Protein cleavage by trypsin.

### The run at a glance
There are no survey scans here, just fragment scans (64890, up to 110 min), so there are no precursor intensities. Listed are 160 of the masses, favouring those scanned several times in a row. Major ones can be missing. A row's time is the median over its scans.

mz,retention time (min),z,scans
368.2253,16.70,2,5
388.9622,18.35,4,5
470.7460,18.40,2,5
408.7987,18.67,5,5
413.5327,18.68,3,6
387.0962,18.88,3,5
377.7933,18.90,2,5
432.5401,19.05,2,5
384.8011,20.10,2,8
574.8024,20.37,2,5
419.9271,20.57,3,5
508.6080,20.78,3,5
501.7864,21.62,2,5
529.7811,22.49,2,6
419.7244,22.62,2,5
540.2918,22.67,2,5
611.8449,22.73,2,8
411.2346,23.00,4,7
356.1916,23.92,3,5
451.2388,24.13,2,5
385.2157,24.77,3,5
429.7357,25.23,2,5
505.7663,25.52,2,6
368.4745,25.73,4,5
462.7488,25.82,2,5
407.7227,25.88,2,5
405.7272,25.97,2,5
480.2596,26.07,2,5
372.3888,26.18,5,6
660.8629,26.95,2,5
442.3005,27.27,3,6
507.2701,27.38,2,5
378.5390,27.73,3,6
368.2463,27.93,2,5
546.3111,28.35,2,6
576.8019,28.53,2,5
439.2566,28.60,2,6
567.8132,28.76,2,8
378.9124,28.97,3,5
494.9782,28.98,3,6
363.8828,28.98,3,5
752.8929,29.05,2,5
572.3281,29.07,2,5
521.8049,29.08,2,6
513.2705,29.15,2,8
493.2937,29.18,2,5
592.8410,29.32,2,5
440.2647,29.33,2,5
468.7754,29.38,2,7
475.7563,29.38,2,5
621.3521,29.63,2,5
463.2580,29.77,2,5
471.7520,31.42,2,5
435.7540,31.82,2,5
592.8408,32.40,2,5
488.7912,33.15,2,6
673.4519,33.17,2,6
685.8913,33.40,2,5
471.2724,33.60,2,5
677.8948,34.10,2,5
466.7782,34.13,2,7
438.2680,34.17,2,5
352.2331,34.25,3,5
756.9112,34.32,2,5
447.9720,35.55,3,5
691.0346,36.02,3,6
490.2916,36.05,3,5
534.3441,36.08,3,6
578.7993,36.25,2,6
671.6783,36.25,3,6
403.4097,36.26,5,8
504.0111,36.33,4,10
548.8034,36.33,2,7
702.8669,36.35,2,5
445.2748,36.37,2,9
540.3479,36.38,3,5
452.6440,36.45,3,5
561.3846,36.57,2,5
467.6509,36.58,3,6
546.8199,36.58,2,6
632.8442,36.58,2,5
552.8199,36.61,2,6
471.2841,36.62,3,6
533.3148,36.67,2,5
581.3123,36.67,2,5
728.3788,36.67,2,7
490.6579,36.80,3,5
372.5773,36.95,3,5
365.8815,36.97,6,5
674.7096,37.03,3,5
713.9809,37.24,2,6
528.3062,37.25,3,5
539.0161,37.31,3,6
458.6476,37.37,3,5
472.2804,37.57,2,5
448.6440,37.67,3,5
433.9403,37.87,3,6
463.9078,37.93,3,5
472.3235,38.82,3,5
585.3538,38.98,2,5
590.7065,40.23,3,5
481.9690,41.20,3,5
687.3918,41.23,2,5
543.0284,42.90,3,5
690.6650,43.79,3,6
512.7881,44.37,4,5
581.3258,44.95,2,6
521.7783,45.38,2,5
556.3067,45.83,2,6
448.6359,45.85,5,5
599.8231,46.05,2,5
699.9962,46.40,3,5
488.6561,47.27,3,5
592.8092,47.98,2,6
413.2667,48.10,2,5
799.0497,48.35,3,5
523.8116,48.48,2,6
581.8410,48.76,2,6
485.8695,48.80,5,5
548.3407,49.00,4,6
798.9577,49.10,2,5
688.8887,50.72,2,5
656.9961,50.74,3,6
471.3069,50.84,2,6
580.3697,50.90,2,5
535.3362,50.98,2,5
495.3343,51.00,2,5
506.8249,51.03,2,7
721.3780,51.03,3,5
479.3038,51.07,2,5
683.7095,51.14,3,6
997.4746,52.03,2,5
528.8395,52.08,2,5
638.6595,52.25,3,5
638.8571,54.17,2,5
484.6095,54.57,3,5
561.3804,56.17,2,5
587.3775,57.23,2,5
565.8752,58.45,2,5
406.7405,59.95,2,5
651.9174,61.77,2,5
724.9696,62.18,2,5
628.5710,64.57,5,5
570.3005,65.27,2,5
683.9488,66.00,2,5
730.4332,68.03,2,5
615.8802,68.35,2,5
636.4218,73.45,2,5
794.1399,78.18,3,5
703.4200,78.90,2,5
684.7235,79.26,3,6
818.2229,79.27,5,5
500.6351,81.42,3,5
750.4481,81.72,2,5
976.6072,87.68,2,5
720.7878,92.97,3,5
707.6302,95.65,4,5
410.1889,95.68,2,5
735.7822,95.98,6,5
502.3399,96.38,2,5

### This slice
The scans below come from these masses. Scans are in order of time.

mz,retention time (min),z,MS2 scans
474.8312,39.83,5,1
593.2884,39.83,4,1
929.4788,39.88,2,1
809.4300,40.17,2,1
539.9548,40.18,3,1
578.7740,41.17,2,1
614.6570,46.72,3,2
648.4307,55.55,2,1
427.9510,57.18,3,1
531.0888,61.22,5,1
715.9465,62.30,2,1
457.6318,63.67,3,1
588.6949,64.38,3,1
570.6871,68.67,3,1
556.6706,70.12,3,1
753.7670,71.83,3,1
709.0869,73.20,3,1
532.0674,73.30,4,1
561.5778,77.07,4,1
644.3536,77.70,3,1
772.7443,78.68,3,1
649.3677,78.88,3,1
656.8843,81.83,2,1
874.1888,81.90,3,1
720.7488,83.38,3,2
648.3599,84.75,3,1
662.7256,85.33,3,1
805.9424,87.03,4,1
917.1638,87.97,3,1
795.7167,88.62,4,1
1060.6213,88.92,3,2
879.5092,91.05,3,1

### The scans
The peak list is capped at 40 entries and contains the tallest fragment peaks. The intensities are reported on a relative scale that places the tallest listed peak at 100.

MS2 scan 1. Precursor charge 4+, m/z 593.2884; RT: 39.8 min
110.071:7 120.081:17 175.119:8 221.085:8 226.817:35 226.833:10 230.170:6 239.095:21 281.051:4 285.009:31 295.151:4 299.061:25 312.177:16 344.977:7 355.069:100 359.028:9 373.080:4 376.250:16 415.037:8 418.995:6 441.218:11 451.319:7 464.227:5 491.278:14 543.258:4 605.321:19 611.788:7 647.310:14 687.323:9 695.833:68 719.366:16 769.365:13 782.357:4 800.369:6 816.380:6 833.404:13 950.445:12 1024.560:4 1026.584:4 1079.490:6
Peaks accounted for:
- 175.119: y1 +R
- 312.177: y2 +H
- 441.218: y3 +E
- 800.369: y6 +PFD
- 543.258: y8++ +ER
- 611.788: y9++ +H
- 647.310: y10++ +A
- 695.833: y11++ +P
- 464.227: y11+++
- 769.365: y12++ +F
- 376.250: b1 +[+304.2071]-A
- 491.278: b2 +D
- 605.321: b3 +N
- 719.366: b4 +N
- 833.404: b5 +N
- 295.151: y2-NH3
- 782.357: y6-H2O
- 687.323: y11-NH3++
- 816.380: b5-NH3
- 110.071: immonium H
- 120.081: immonium F
Proposed peptides:
* [+304.2071]-ADNNNFPAHERPFDEHR - very strong

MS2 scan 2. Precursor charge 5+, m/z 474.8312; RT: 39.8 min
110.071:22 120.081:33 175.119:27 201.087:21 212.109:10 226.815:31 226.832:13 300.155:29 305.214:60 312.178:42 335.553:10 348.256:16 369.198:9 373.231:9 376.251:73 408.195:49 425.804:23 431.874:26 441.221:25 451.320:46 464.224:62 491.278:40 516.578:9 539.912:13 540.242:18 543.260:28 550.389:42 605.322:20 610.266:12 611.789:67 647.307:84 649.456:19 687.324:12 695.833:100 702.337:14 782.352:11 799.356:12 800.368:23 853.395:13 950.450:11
Same neutral mass as scan 1, in a different charge state and at about the same time. The peaks in common include scan 1's y2, y3, y6, y8++, y9++, y10++, y11++ and y11+++.
Peaks accounted for:
- 175.119: y1 +R
- 312.178: y2 +H
- 441.221: y3 +E
- 800.368: y6 +PFD
- 543.260: y8++ +ER
- 611.789: y9++ +H
- 408.195: y9+++
- 647.307: y10++ +A
- 431.874: y10+++
- 695.833: y11++ +P
- 464.224: y11+++
- 376.251: b1 +[+304.2071]-A
- 491.278: b2 +D
- 605.322: b3 +N
- 212.109: y3-H2O++
- 782.352: y6-H2O
- 687.324: y11-NH3++
- 702.337: b4-NH3
- 348.256: a1
- 110.071: immonium H
- 120.081: immonium F
- 305.214: cleaved tag
Proposed peptides:
* [+304.2071]-ADNNNFPAHERPFDEHR - very strong

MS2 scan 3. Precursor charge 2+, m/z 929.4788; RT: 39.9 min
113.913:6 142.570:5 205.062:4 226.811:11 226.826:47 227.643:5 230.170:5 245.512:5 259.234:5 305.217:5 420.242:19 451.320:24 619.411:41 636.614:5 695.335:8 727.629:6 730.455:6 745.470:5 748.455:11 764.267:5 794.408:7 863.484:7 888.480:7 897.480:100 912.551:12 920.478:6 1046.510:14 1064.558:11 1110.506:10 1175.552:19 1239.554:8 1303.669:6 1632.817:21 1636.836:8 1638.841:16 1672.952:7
Peaks accounted for:
- 451.320: y1 +K[+304.2071]
- 619.411: y3 +PA
- 748.455: y4 +E
- 863.484: y5 +D
- 1064.558: y7 +NS
- 420.242: b1 +[+304.2071]-D
- 695.335: b4 +AGM[+15.9949]
- 794.408: b5 +V
- 1110.506: b8 +NSD
- 1239.554: b9 +E
- 1046.510: b8-CH4SO
- 1175.552: b9-CH4SO
- 897.480: parent-CH4SO++
- 920.478: parent-H2O++
- 305.217: cleaved tag
Proposed peptides:
* [+304.2071]-DAGM[+15.9949]VNSDEPAK[+304.2071] - very strong

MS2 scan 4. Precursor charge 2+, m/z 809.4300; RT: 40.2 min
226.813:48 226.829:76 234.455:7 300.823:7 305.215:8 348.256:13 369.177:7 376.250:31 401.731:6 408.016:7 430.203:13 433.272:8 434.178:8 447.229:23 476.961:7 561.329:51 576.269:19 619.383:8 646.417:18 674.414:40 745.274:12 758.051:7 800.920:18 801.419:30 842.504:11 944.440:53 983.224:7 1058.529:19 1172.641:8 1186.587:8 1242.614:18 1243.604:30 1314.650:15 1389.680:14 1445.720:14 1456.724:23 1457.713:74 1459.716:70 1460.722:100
Peaks accounted for:
- 447.229: y4
- 576.269: y5 +E
- 944.440: y9
- 1242.614: y12 +GQL
- 376.250: b1 +[+304.2071]-A
- 433.272: b2 +G
- 561.329: b3 +Q
- 674.414: b4 +L
- 842.504: b6 +PA
- 430.203: y4-NH3
- 348.256: a1
- 646.417: a4
- 800.920: parent-NH3++
- 369.177: internal PAAE
- 305.215: cleaved tag
- 801.419: parent-NH3++ 13C
Proposed peptides:
* [+304.2071]-AGQLPAAEENGTR - very strong

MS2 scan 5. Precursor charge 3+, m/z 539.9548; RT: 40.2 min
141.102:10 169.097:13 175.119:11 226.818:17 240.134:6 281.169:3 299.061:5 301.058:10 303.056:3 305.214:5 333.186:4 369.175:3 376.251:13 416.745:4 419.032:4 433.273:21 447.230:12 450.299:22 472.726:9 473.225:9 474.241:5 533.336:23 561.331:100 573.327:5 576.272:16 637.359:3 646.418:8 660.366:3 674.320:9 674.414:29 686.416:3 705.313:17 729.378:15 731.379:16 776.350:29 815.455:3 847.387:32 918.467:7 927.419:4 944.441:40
The same neutral mass as scan 4, in a different charge state and at about the same time. The peaks in common include scan 4's b1, b2, b3, b4, y4, y5 and y9.
Peaks accounted for:
- 175.119: y1 +R
- 333.186: y3 +GT
- 447.230: y4 +N
- 576.272: y5 +E
- 705.313: y6 +E
- 776.350: y7 +A
- 847.387: y8 +A
- 944.441: y9 +P
- 472.726: y9++
- 376.251: b1 +[+304.2071]-A
- 433.273: b2 +G
- 561.331: b3 +Q
- 674.414: b4 +L
- 927.419: y9-NH3
- 533.336: a3
- 646.418: a4
- 141.102: internal PA-CO
- 169.097: internal PA
- 240.134: internal PAA
- 369.175: internal PAAE
- 305.214: cleaved tag
- 473.225: y9++ 13C
Proposed peptides:
* [+304.2071]-AGQLPAAEENGTR - very strong

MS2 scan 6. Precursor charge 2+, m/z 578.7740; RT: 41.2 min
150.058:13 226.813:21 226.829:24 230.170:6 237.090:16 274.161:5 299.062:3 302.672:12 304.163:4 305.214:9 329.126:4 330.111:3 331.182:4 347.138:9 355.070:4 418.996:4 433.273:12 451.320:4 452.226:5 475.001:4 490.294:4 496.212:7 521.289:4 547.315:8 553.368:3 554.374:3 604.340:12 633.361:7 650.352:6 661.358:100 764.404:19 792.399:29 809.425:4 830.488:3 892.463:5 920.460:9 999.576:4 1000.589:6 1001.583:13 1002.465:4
Peaks accounted for:
- 150.058: y1 +M
- 237.090: y2 +S
- 433.273: b1 +[+304.2071]-Q
- 490.294: b2 +G
- 547.315: b3 +G
- 604.340: b4 +G
- 661.358: b5 +G
- 792.399: b6 +M
- 920.460: b7 +Q
- 347.138: y3-H2O
- 633.361: a5
- 764.404: a6
- 892.463: a7
- 305.214: cleaved tag
Proposed peptides:
* [+304.2071]-QGGGGMQSM - very strong

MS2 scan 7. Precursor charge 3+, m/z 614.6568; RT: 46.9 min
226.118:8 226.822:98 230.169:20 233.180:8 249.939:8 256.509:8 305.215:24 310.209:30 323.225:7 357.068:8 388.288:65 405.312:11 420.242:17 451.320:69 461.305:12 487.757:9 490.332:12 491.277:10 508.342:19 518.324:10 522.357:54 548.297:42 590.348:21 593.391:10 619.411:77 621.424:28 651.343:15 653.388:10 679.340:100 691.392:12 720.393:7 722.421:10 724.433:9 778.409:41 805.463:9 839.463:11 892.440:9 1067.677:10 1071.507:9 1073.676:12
Compared with scan 3, this peptide measures about 15.99 Da lighter. Shared peaks include that scan's b1, y1 and y3. Shifted by that mass: that scan's b4 to 679.340, b5 to 778.409.
Peaks accounted for:
- 451.320: y1 +K[+304.2071]
- 522.357: y2 +A
- 619.411: y3 +P
- 310.209: y3++
- 420.242: b1 +[+304.2071]-D
- 491.277: b2 +A
- 548.297: b3 +G
- 679.340: b4 +M
- 778.409: b5 +V
- 651.343: a4
- 305.215: cleaved tag
Proposed peptides:
* [+304.2071]-DAGMVNSDEPAK[+304.2071] - very strong

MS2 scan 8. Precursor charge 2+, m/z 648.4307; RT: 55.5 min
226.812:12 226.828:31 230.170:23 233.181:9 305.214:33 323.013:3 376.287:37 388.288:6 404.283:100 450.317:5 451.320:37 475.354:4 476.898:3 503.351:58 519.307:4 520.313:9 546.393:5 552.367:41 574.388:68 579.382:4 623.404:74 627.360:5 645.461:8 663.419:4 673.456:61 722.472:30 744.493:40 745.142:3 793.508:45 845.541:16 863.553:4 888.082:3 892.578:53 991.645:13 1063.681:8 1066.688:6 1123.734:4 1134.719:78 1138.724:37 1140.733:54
Peaks accounted for:
- 451.320: y1 +K[+304.2071]
- 552.367: y2 +T
- 623.404: y3 +A
- 722.472: y4 +V
- 793.508: y5 +A
- 892.578: y6 +V
- 404.283: b1 +[+304.2071]-V
- 503.351: b2 +V
- 574.388: b3 +A
- 673.456: b4 +V
- 744.493: b5 +A
- 845.541: b6 +T
- 376.287: a1
- 475.354: a2
- 546.393: a3
- 645.461: a4
- 305.214: cleaved tag
Proposed peptides:
* [+304.2071]-VVAVATK[+304.2071] - very strong

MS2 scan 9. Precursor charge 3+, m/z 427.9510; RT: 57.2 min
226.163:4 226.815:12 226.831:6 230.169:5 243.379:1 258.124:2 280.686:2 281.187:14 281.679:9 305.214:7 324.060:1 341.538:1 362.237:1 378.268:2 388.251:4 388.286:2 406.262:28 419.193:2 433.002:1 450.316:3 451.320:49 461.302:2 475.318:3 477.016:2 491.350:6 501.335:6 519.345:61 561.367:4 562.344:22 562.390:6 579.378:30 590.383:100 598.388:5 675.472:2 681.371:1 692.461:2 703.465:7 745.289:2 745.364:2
Peaks accounted for: -
Proposed peptides: no peptide assigned

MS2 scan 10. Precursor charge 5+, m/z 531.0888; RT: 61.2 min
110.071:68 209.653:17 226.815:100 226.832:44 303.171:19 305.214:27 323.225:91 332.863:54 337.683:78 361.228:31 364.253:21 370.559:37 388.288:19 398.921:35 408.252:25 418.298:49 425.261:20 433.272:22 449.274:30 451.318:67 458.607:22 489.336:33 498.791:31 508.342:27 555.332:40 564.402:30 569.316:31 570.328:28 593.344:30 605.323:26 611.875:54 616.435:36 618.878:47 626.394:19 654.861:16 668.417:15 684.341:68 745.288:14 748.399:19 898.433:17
Peaks accounted for: -
Proposed peptides: not identified

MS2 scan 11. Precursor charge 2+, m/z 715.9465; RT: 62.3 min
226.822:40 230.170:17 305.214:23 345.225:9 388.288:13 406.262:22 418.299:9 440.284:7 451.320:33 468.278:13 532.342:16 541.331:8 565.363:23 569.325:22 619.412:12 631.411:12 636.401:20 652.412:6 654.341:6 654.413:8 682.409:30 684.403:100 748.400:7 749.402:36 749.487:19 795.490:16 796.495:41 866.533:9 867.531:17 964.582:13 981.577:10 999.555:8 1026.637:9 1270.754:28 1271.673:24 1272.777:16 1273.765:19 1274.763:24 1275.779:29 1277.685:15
Peaks accounted for:
- 451.320: y1 +K[+304.2071]
- 565.363: y2 +N
- 636.401: y3 +A
- 749.487: y4 +L
- 406.262: b1 +[+304.2071]-T
- 569.325: b2 +Y
- 682.409: b3 +I
- 795.490: b4 +L
- 866.533: b5 +A
- 541.331: a2
- 654.413: a3
- 305.214: cleaved tag
Proposed peptides:
* [+304.2071]-TYILANK[+304.2071] - very strong

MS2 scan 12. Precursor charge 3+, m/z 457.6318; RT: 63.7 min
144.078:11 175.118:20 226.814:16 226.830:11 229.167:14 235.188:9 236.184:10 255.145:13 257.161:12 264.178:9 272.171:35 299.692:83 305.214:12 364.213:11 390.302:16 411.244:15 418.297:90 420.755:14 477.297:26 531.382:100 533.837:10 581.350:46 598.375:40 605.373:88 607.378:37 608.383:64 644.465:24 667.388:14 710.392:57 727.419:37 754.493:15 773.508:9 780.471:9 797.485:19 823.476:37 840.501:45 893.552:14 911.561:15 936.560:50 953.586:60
Peaks accounted for:
- 175.118: y1 +R
- 272.171: y2 +P
- 598.375: y5 +GIR
- 299.692: y5++
- 727.419: y6 +E
- 364.213: y6++
- 840.501: y7 +I
- 420.755: y7++
- 953.586: y8 +I
- 477.297: y8++
- 418.297: b1 +[+304.2071]-I
- 531.382: b2 +I
- 644.465: b3 +I
- 773.508: b4 +E
- 255.145: y2-NH3
- 411.244: y3-NH3
- 581.350: y5-NH3
- 710.392: y6-NH3
- 823.476: y7-NH3
- 936.560: y8-NH3
- 390.302: a1
- 305.214: cleaved tag
Proposed peptides:
* [+304.2071]-IIIEGIRPR - very strong

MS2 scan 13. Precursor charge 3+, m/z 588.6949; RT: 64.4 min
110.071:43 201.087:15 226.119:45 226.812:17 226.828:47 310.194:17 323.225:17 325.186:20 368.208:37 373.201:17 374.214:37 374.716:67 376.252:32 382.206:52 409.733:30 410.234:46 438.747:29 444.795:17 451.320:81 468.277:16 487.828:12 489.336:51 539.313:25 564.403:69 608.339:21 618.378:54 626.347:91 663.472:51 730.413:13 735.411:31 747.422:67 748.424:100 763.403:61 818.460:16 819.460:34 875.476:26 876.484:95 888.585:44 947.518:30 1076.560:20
Peaks accounted for:
- 451.320: y1 +K[+304.2071]
- 564.403: y2 +L
- 663.472: y3 +V
- 888.585: y5 +PQ
- 444.795: y5++
- 468.277: b1 +[+304.2071]-Y
- 539.313: b2 +A
- 626.347: b3 +S
- 763.403: b4 +H
- 382.206: b4++
- 876.484: b5 +L
- 438.747: b5++
- 608.339: b3-H2O
- 373.201: b4-H2O++
- 735.411: a4
- 226.119: internal PQ
- 325.186: internal PQV
- 110.071: immonium H
Proposed peptides:
* [+304.2071]-YASHLPQVLK[+304.2071] - very strong

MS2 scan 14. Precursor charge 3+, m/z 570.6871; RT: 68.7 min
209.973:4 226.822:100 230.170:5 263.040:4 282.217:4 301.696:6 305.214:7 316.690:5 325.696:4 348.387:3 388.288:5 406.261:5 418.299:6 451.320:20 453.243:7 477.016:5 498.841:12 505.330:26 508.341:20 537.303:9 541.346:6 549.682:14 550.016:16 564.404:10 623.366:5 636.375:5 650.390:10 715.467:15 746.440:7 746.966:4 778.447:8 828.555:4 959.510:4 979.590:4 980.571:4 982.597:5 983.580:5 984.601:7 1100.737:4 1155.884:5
Peaks accounted for:
- 451.320: y1 +K[+304.2071]
- 508.341: y2 +G
- 406.261: b1 +[+304.2071]-T
- 505.330: b2 +V
- 715.467: b4 +PI
- 828.555: b5 +I
- 305.214: cleaved tag
Proposed peptides:
* [+304.2071]-TVPIIM[+15.9949]INGK[+304.2071] - very strong

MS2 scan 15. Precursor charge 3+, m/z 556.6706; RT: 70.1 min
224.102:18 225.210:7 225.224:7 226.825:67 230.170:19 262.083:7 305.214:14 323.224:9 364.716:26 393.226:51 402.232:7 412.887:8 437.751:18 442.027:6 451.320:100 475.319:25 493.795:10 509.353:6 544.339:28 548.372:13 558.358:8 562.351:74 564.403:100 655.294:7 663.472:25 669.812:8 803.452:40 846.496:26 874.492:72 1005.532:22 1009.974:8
Peaks accounted for:
- 451.320: y1 +K[+304.2071]
- 564.403: y2 +L
- 663.472: y3 +V
- 475.319: b2 +[+304.2071]-GL
- 562.351: b3 +S
- 803.452: b6 +PSG
- 874.492: b7 +A
- 1005.532: b8 +M
- 544.339: b3-H2O
- 846.496: a7
- 305.214: cleaved tag
Proposed peptides:
* [+304.2071]-GLSPSGAMVLK[+304.2071] - very strong

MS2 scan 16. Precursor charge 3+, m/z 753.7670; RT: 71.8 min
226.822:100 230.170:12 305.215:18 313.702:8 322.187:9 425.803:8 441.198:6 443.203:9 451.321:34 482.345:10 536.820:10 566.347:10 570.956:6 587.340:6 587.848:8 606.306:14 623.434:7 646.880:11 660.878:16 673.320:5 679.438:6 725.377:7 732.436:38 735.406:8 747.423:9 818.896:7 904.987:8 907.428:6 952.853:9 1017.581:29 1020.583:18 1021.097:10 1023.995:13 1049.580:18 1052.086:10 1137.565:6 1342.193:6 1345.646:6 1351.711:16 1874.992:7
Peaks accounted for:
- 451.321: y1 +K[+304.2071]
- 566.347: y2 +D
- 679.438: y3 +I
- 536.820: b4++
- 587.340: b5++ +T
- 660.878: b6++ +F
- 904.987: b10++
- 732.436: parent-CH4SO+++
- 305.215: cleaved tag
Proposed peptides:
* [+304.2071]-YGK[+304.2071]DTFLM[+15.9949]IDK[+304.2071] - very strong

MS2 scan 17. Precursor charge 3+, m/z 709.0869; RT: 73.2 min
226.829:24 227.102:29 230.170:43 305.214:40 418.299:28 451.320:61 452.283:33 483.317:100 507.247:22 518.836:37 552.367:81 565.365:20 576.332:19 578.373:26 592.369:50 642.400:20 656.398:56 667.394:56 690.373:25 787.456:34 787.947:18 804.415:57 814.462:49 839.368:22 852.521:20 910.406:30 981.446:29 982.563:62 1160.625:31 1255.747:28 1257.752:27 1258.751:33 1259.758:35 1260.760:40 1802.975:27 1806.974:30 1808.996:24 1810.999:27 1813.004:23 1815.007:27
Peaks accounted for:
- 451.320: y1 +K[+304.2071]
- 552.367: y2 +T
- 667.394: y3 +D
- 814.462: y4 +F
- 1160.625: y7 +AFQ
- 418.299: b1 +[+304.2071]-L
- 483.317: b3++ +K[+304.2071]D
- 518.836: b4++ +A
- 592.369: b5++ +F
- 656.398: b6++ +Q
- 305.214: cleaved tag
Proposed peptides:
* [+304.2071]-LK[+304.2071]DAFQFDTK[+304.2071] - very strong

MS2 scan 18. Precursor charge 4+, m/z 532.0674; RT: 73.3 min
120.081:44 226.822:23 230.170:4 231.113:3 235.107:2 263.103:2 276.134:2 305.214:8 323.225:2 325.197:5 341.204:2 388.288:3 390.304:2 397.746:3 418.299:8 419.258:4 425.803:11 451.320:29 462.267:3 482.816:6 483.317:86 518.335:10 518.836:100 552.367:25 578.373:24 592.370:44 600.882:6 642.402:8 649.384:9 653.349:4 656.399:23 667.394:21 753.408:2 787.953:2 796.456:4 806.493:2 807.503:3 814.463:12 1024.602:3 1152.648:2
The same neutral mass as scan 17, in a different charge state and at about the same time. Recurring here: scan 17's b3++, b4++, b5++, b6++, y1, y2, y3 and y4.
Peaks accounted for:
- 451.320: y1 +K[+304.2071]
- 552.367: y2 +T
- 667.394: y3 +D
- 814.463: y4 +F
- 418.299: b1 +[+304.2071]-L
- 425.803: b2++ +K[+304.2071]
- 483.317: b3++ +D
- 518.836: b4++ +A
- 592.370: b5++ +F
- 656.399: b6++ +Q
- 649.384: y3-H2O
- 325.197: y3-H2O++
- 796.456: y4-H2O
- 390.304: a1
- 235.107: internal FD-CO
- 263.103: internal FD
- 276.134: internal FQ
- 120.081: immonium F
- 305.214: cleaved tag
Proposed peptides:
* [+304.2071]-LK[+304.2071]DAFQFDTK[+304.2071] - very strong

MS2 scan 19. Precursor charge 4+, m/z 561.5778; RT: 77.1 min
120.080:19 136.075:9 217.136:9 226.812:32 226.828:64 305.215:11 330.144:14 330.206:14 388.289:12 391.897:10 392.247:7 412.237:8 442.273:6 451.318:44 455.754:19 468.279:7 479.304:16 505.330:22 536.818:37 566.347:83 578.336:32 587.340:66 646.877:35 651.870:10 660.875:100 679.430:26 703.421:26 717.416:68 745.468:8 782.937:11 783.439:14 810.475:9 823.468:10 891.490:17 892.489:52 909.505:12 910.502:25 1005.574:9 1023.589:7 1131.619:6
Compared with scan 16, this peptide measures about 16.00 Da lighter. Shared peaks include that scan's b4++, b5++, b6++, y1, y2 and y3.
Peaks accounted for:
- 451.318: y1 +K[+304.2071]
- 566.347: y2 +D
- 679.430: y3 +I
- 810.475: y4 +M
- 468.279: b1 +[+304.2071]-Y
- 479.304: b3++ +GK[+304.2071]
- 536.818: b4++ +D
- 587.340: b5++ +T
- 660.875: b6++ +F
- 717.416: b7++ +L
- 782.937: b8++ +M
- 578.336: b5-H2O++
- 651.870: b6-H2O++
- 120.080: immonium F
- 136.075: immonium Y
- 305.215: cleaved tag
- 783.439: b8++ 13C
Proposed peptides:
* [+304.2071]-YGK[+304.2071]DTFLMIDK[+304.2071] - very strong

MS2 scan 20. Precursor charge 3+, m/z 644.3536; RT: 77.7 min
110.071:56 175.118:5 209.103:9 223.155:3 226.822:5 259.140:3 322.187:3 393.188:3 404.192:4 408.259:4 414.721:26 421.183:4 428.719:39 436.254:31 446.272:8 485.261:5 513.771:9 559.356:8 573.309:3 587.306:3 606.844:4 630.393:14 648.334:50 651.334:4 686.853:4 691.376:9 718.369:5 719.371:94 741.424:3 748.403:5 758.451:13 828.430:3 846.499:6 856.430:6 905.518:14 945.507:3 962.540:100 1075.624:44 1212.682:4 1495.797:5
Peaks accounted for:
- 175.118: y1 +R
- 446.272: y4 +GLT
- 559.356: y5 +L
- 630.393: y6 +A
- 758.451: y7 +Q
- 905.518: y8 +F
- 962.540: y9 +G
- 1075.624: y10 +I
- 1212.682: y11 +H
- 606.844: y11++
- 1495.797: y14 +PDA
- 748.403: y14++
- 436.254: b1 +[+304.2071]-M
- 648.334: b3 +PD
- 719.371: b4 +A
- 856.430: b5 +H
- 428.719: b5++
- 485.261: b6++ +I
- 513.771: b7++ +G
- 587.306: b8++ +F
- 651.334: b9++ +Q
- 686.853: b10++ +A
- 259.140: y2-NH3
- 741.424: y7-NH3
- 945.507: y9-NH3
- 408.259: a1
- 691.376: a4
- 828.430: a5
- 209.103: internal AH
- 322.187: internal AHI
- 404.192: internal GFQA
- 421.183: internal PDAH
- 110.071: immonium H
Proposed peptides:
* [+304.2071]-MPDAHIGFQALGLTR - very strong

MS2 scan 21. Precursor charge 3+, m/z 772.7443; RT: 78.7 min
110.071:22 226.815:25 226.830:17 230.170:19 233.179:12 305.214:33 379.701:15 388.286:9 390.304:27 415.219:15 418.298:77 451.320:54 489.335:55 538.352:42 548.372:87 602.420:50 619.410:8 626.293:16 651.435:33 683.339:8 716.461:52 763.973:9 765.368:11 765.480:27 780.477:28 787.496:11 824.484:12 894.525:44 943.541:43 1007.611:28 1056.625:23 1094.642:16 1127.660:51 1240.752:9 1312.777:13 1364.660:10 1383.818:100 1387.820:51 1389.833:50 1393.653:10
Peaks accounted for: -
Proposed peptides: unidentified
Several fragments fit a peptide of similar m/z: [+304.2071]-IALYELSK[+304.2071] (2+), giving y1 451.320, b2 489.335, y2 538.352, b3 602.420, y3 651.435, b4 765.480, y4 780.477, b5 894.525, y5 943.541, b6 1007.611, y6 1056.625, b7 1094.642, y7 1127.660

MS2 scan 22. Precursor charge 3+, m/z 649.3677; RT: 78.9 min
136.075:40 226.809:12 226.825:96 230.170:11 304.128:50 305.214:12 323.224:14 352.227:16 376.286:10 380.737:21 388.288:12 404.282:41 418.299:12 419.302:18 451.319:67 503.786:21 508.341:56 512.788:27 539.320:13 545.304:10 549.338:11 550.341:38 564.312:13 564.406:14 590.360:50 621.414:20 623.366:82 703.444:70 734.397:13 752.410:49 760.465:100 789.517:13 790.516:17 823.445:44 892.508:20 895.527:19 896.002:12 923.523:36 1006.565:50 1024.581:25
Peaks accounted for:
- 451.319: y1 +K[+304.2071]
- 508.341: y2 +G
- 623.366: y3 +N[+0.9840]
- 752.410: y4 +E
- 823.445: y5 +A
- 404.282: b1 +[+304.2071]-V
- 590.360: b2 +W
- 703.444: b3 +L
- 760.465: b4 +G
- 923.523: b5 +Y
- 1024.581: b6 +T
- 734.397: y4-H2O
- 1006.565: b6-H2O
- 376.286: a1
- 136.075: immonium Y
- 305.214: cleaved tag
Proposed peptides:
* [+304.2071]-VWLGYTVAEN[+0.9840]GK[+304.2071] - very strong

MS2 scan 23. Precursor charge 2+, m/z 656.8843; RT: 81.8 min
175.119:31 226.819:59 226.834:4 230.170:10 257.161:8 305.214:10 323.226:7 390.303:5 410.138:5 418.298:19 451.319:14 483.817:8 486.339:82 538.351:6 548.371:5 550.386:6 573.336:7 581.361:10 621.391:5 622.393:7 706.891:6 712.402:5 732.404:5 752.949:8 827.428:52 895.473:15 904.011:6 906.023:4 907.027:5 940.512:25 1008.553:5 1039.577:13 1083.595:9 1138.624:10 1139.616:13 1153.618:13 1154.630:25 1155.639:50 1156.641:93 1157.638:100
Peaks accounted for:
- 175.119: y1 +R
- 486.339: y4 +LVV
- 732.404: y6 +MD
- 895.473: y7 +Y
- 418.298: b1 +[+304.2071]-L
- 581.361: b2 +Y
- 712.402: b3 +M
- 827.428: b4 +D
- 940.512: b5 +L
- 1039.577: b6 +V
- 257.161: y2-NH3
- 390.303: a1
- 410.138: internal YMD
- 305.214: cleaved tag
Proposed peptides:
* [+304.2071]-LYMDLVVR - very strong

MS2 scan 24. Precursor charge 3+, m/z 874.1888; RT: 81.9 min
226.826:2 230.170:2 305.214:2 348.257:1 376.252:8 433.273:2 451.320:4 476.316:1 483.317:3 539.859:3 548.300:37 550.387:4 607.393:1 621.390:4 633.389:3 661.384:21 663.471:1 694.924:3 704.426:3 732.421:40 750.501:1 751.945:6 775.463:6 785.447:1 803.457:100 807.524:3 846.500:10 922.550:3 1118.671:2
Peaks accounted for:
- 451.320: y1 +K[+304.2071]
- 550.387: y2 +V
- 663.471: y3 +I
- 750.501: y4 +S
- 807.524: y5 +G
- 922.550: y6 +D
- 1118.671: y8 +PV
- 483.317: b3++ +[+304.2071]-K[+304.2071]VE
- 539.859: b4++ +I
- 621.390: b5++ +Y
- 694.924: b6++ +F
- 751.945: b7++ +N
- 305.214: cleaved tag
Proposed peptides:
* [+304.2071]-K[+304.2071]VEIYFNPVDGSIVK[+304.2071] - strong

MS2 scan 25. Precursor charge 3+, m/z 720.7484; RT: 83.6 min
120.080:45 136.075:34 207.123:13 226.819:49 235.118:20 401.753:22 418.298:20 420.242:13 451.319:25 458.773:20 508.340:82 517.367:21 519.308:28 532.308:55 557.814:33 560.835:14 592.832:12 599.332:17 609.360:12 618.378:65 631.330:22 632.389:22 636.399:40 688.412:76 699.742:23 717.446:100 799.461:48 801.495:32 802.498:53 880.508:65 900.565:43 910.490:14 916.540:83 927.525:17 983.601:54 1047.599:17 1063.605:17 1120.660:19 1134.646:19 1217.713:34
Peaks accounted for:
- 451.319: y1 +K[+304.2071]
- 508.340: y2 +G
- 636.399: y3 +Q
- 799.461: y4 +Y
- 927.525: y5 +Q
- 418.298: b1 +[+304.2071]-L
- 517.367: b2 +V
- 632.389: b3 +D
- 802.498: b5 +GL
- 916.540: b6 +N
- 1063.605: b7 +F
- 1134.646: b8 +A
- 910.490: y5-NH3
- 120.080: immonium F
- 136.075: immonium Y
Proposed peptides:
* [+304.2071]-LVDGLNFAVQYQGK[+304.2071] - very strong

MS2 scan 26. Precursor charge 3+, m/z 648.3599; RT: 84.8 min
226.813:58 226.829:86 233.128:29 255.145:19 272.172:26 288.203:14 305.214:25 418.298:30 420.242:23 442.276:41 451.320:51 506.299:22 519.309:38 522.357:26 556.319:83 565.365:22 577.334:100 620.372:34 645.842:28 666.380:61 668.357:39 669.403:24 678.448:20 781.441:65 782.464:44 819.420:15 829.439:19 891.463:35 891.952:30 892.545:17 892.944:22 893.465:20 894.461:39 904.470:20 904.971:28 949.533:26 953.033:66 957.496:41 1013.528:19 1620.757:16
Peaks accounted for: -
Proposed peptides: no peptide assigned

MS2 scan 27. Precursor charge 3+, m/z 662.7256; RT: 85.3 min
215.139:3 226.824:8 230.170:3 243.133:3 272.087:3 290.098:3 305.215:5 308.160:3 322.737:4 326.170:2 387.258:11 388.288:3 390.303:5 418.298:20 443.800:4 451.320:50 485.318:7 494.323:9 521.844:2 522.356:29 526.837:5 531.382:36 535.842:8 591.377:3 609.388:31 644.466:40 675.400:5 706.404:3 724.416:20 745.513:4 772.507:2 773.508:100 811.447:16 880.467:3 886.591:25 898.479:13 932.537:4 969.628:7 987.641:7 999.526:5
Peaks accounted for:
- 451.320: y1 +K[+304.2071]
- 522.356: y2 +A
- 609.388: y3 +S
- 724.416: y4 +D
- 811.447: y5 +S
- 898.479: y6 +S
- 999.526: y7 +T
- 418.298: b1 +[+304.2071]-I
- 531.382: b2 +L
- 644.466: b3 +L
- 773.508: b4 +E
- 886.591: b5 +L
- 987.641: b6 +T
- 591.377: y3-H2O
- 706.404: y4-H2O
- 880.467: y6-H2O
- 969.628: b6-H2O
- 390.303: a1
- 745.513: a4
- 215.139: internal LT
- 243.133: internal LE
- 272.087: internal SSD-H2O
- 290.098: internal SSD
- 305.215: cleaved tag
Proposed peptides:
* [+304.2071]-ILLELTTSSDSAK[+304.2071] - very strong

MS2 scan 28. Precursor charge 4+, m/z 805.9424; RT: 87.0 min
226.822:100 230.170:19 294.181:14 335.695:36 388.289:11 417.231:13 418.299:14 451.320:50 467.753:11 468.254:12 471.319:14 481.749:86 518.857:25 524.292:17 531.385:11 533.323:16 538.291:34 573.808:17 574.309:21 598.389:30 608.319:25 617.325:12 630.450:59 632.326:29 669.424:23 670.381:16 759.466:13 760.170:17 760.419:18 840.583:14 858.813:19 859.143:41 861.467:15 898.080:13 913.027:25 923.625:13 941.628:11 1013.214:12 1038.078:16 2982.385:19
Peaks accounted for:
- 451.320: y1 +K[+304.2071]
- 913.027: y14++
- 1038.078: y16++ +SY
- 533.323: b2 +[+304.2071]-VE
- 670.381: b3 +H
- 335.695: b3++
- 417.231: b4++ +Y
- 481.749: b5++ +E
- 538.291: b6++ +I
- 573.808: b7++ +A
- 617.325: b8++ +S
- 608.319: b8-H2O++
- 574.309: b7++ 13C
Proposed peptides:
* [+304.2071]-VEHYEIASYGTLATLAEQLGYRK[+304.2071] - strong

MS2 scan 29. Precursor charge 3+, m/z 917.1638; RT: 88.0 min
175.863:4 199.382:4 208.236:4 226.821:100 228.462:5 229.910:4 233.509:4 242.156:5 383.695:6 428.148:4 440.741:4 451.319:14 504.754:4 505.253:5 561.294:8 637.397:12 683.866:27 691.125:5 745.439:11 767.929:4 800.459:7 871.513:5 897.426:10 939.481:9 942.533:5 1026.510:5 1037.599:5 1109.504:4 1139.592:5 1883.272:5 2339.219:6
Peaks accounted for:
- 451.319: y1 +K[+304.2071]
- 637.397: y2 +W
- 800.459: y3 +Y
- 942.533: y5 +AA
- 939.481: b6
- 1026.510: b7 +S
- 1139.592: b8 +L
- 683.866: y10-NH3++
Proposed peptides:
* [+304.2071]-FSSQGQSLNILAGAEAAYWK[+304.2071] - strong

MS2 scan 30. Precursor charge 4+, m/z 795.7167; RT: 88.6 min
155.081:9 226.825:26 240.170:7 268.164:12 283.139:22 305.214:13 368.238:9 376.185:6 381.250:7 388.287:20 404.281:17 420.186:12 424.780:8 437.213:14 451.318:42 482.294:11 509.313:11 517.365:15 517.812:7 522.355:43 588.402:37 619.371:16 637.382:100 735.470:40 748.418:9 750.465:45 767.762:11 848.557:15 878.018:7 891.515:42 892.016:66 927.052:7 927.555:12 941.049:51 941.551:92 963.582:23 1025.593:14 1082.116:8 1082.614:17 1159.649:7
Peaks accounted for:
- 451.318: y1 +K[+304.2071]
- 522.355: y2 +A
- 637.382: y3 +N[+0.9840]
- 750.465: y4 +L
- 509.313: y7++ +PGI
- 404.281: b1 +[+304.2071]-V
- 517.365: b2 +L
- 588.402: b3 +A
- 735.470: b4 +F
- 848.557: b5 +L
- 963.582: b6 +D
- 891.515: b11++
- 941.049: b12++ +V
- 1082.116: b15++ +PAN
- 619.371: y3-H2O
- 155.081: internal PG
- 268.164: internal VPA
- 283.139: internal PAN
- 376.185: internal FLD
- 381.250: internal PGIL
- 437.213: internal PANPG
- 748.418: internal EDAK[+304.2071]
- 305.214: cleaved tag
- 892.016: b11++ 13C
- 941.551: b12++ 13C
- 1082.614: b15++ 13C
Proposed peptides:
* [+304.2071]-VLAFLDAEDAK[+304.2071]VPANPGILN[+0.9840]AK[+304.2071] - very strong

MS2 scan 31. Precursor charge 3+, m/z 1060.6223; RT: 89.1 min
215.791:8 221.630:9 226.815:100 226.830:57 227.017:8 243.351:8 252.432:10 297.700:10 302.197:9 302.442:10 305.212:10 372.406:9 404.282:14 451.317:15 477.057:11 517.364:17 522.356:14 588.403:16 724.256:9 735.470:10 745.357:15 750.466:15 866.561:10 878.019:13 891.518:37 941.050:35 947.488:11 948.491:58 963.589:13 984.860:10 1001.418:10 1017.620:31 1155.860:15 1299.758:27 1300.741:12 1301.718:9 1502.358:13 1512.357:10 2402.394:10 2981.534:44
Same neutral mass as scan 30, at another charge. Shared peaks include that scan's b3, b4, b6, b11++, b12++, y1, y2 and y4.
Peaks accounted for:
- 451.317: y1 +K[+304.2071]
- 522.356: y2 +A
- 750.466: y4 +LN[+0.9840]
- 1017.620: y7 +PGI
- 1299.758: y10 +PAN
- 404.282: b1 +[+304.2071]-V
- 517.364: b2 +L
- 588.403: b3 +A
- 735.470: b4 +F
- 963.589: b6 +LD
- 891.518: b11++
- 941.050: b12++ +V
- 305.212: cleaved tag
Proposed peptides:
* [+304.2071]-VLAFLDAEDAK[+304.2071]VPANPGILN[+0.9840]AK[+304.2071] - strong

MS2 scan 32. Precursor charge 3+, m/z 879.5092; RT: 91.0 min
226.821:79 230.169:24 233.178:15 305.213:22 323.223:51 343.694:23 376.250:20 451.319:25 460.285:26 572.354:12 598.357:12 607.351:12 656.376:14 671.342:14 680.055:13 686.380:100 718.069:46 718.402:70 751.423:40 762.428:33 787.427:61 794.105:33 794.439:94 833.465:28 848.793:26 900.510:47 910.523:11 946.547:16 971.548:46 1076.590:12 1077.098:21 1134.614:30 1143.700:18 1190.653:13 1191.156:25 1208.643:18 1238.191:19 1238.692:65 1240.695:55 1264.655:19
Peaks accounted for:
- 451.319: y1 +K[+304.2071]
- 1143.700: y4 +K[+304.2071]EM
- 572.354: y4++
- 376.250: b1 +[+304.2071]-A
- 762.428: b5
- 833.465: b6 +A
- 946.547: b7 +L
- 1208.643: b9 +FD
- 305.213: cleaved tag
Proposed peptides:
* [+304.2071]-ATGLDALFDATIK[+304.2071]EMK[+304.2071] - weak
* [+304.2071]-ATGLDALFDATLK[+304.2071]EMK[+304.2071] - very weak
I/L variants: identical fragment masses.

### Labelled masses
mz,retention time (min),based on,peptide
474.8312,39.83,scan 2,[+304.2071]-ADNNNFPAHERPFDEHR
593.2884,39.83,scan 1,[+304.2071]-ADNNNFPAHERPFDEHR
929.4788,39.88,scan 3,[+304.2071]-DAGM[+15.9949]VNSDEPAK[+304.2071]
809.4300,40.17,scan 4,[+304.2071]-AGQLPAAEENGTR
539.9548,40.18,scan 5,[+304.2071]-AGQLPAAEENGTR
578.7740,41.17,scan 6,[+304.2071]-QGGGGMQSM
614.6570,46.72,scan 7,[+304.2071]-DAGMVNSDEPAK[+304.2071]
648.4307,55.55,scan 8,[+304.2071]-VVAVATK[+304.2071]
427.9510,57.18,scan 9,no label
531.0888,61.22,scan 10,no label
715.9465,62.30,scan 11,[+304.2071]-TYILANK[+304.2071]
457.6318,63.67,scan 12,[+304.2071]-IIIEGIRPR
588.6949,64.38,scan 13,[+304.2071]-YASHLPQVLK[+304.2071]
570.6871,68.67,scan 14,[+304.2071]-TVPIIM[+15.9949]INGK[+304.2071]
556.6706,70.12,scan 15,[+304.2071]-GLSPSGAMVLK[+304.2071]
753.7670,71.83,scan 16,[+304.2071]-YGK[+304.2071]DTFLM[+15.9949]IDK[+304.2071]
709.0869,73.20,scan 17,[+304.2071]-LK[+304.2071]DAFQFDTK[+304.2071]
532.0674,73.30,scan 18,[+304.2071]-LK[+304.2071]DAFQFDTK[+304.2071]
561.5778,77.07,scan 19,[+304.2071]-YGK[+304.2071]DTFLMIDK[+304.2071]
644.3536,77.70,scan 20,[+304.2071]-MPDAHIGFQALGLTR
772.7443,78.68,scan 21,no label
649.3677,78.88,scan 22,[+304.2071]-VWLGYTVAEN[+0.9840]GK[+304.2071]
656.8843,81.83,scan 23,[+304.2071]-LYMDLVVR
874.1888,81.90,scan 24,[+304.2071]-K[+304.2071]VEIYFNPVDGSIVK[+304.2071]
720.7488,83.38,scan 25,[+304.2071]-LVDGLNFAVQYQGK[+304.2071]
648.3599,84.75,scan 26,no label
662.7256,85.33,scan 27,[+304.2071]-ILLELTTSSDSAK[+304.2071]
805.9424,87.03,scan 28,[+304.2071]-VEHYEIASYGTLATLAEQLGYRK[+304.2071]
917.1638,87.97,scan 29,[+304.2071]-FSSQGQSLNILAGAEAAYWK[+304.2071]
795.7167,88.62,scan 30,[+304.2071]-VLAFLDAEDAK[+304.2071]VPANPGILN[+0.9840]AK[+304.2071]
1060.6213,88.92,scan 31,[+304.2071]-VLAFLDAEDAK[+304.2071]VPANPGILN[+0.9840]AK[+304.2071]
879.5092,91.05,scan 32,[+304.2071]-ATGLDALFDATIK[+304.2071]EMK[+304.2071] (I or L uncertain)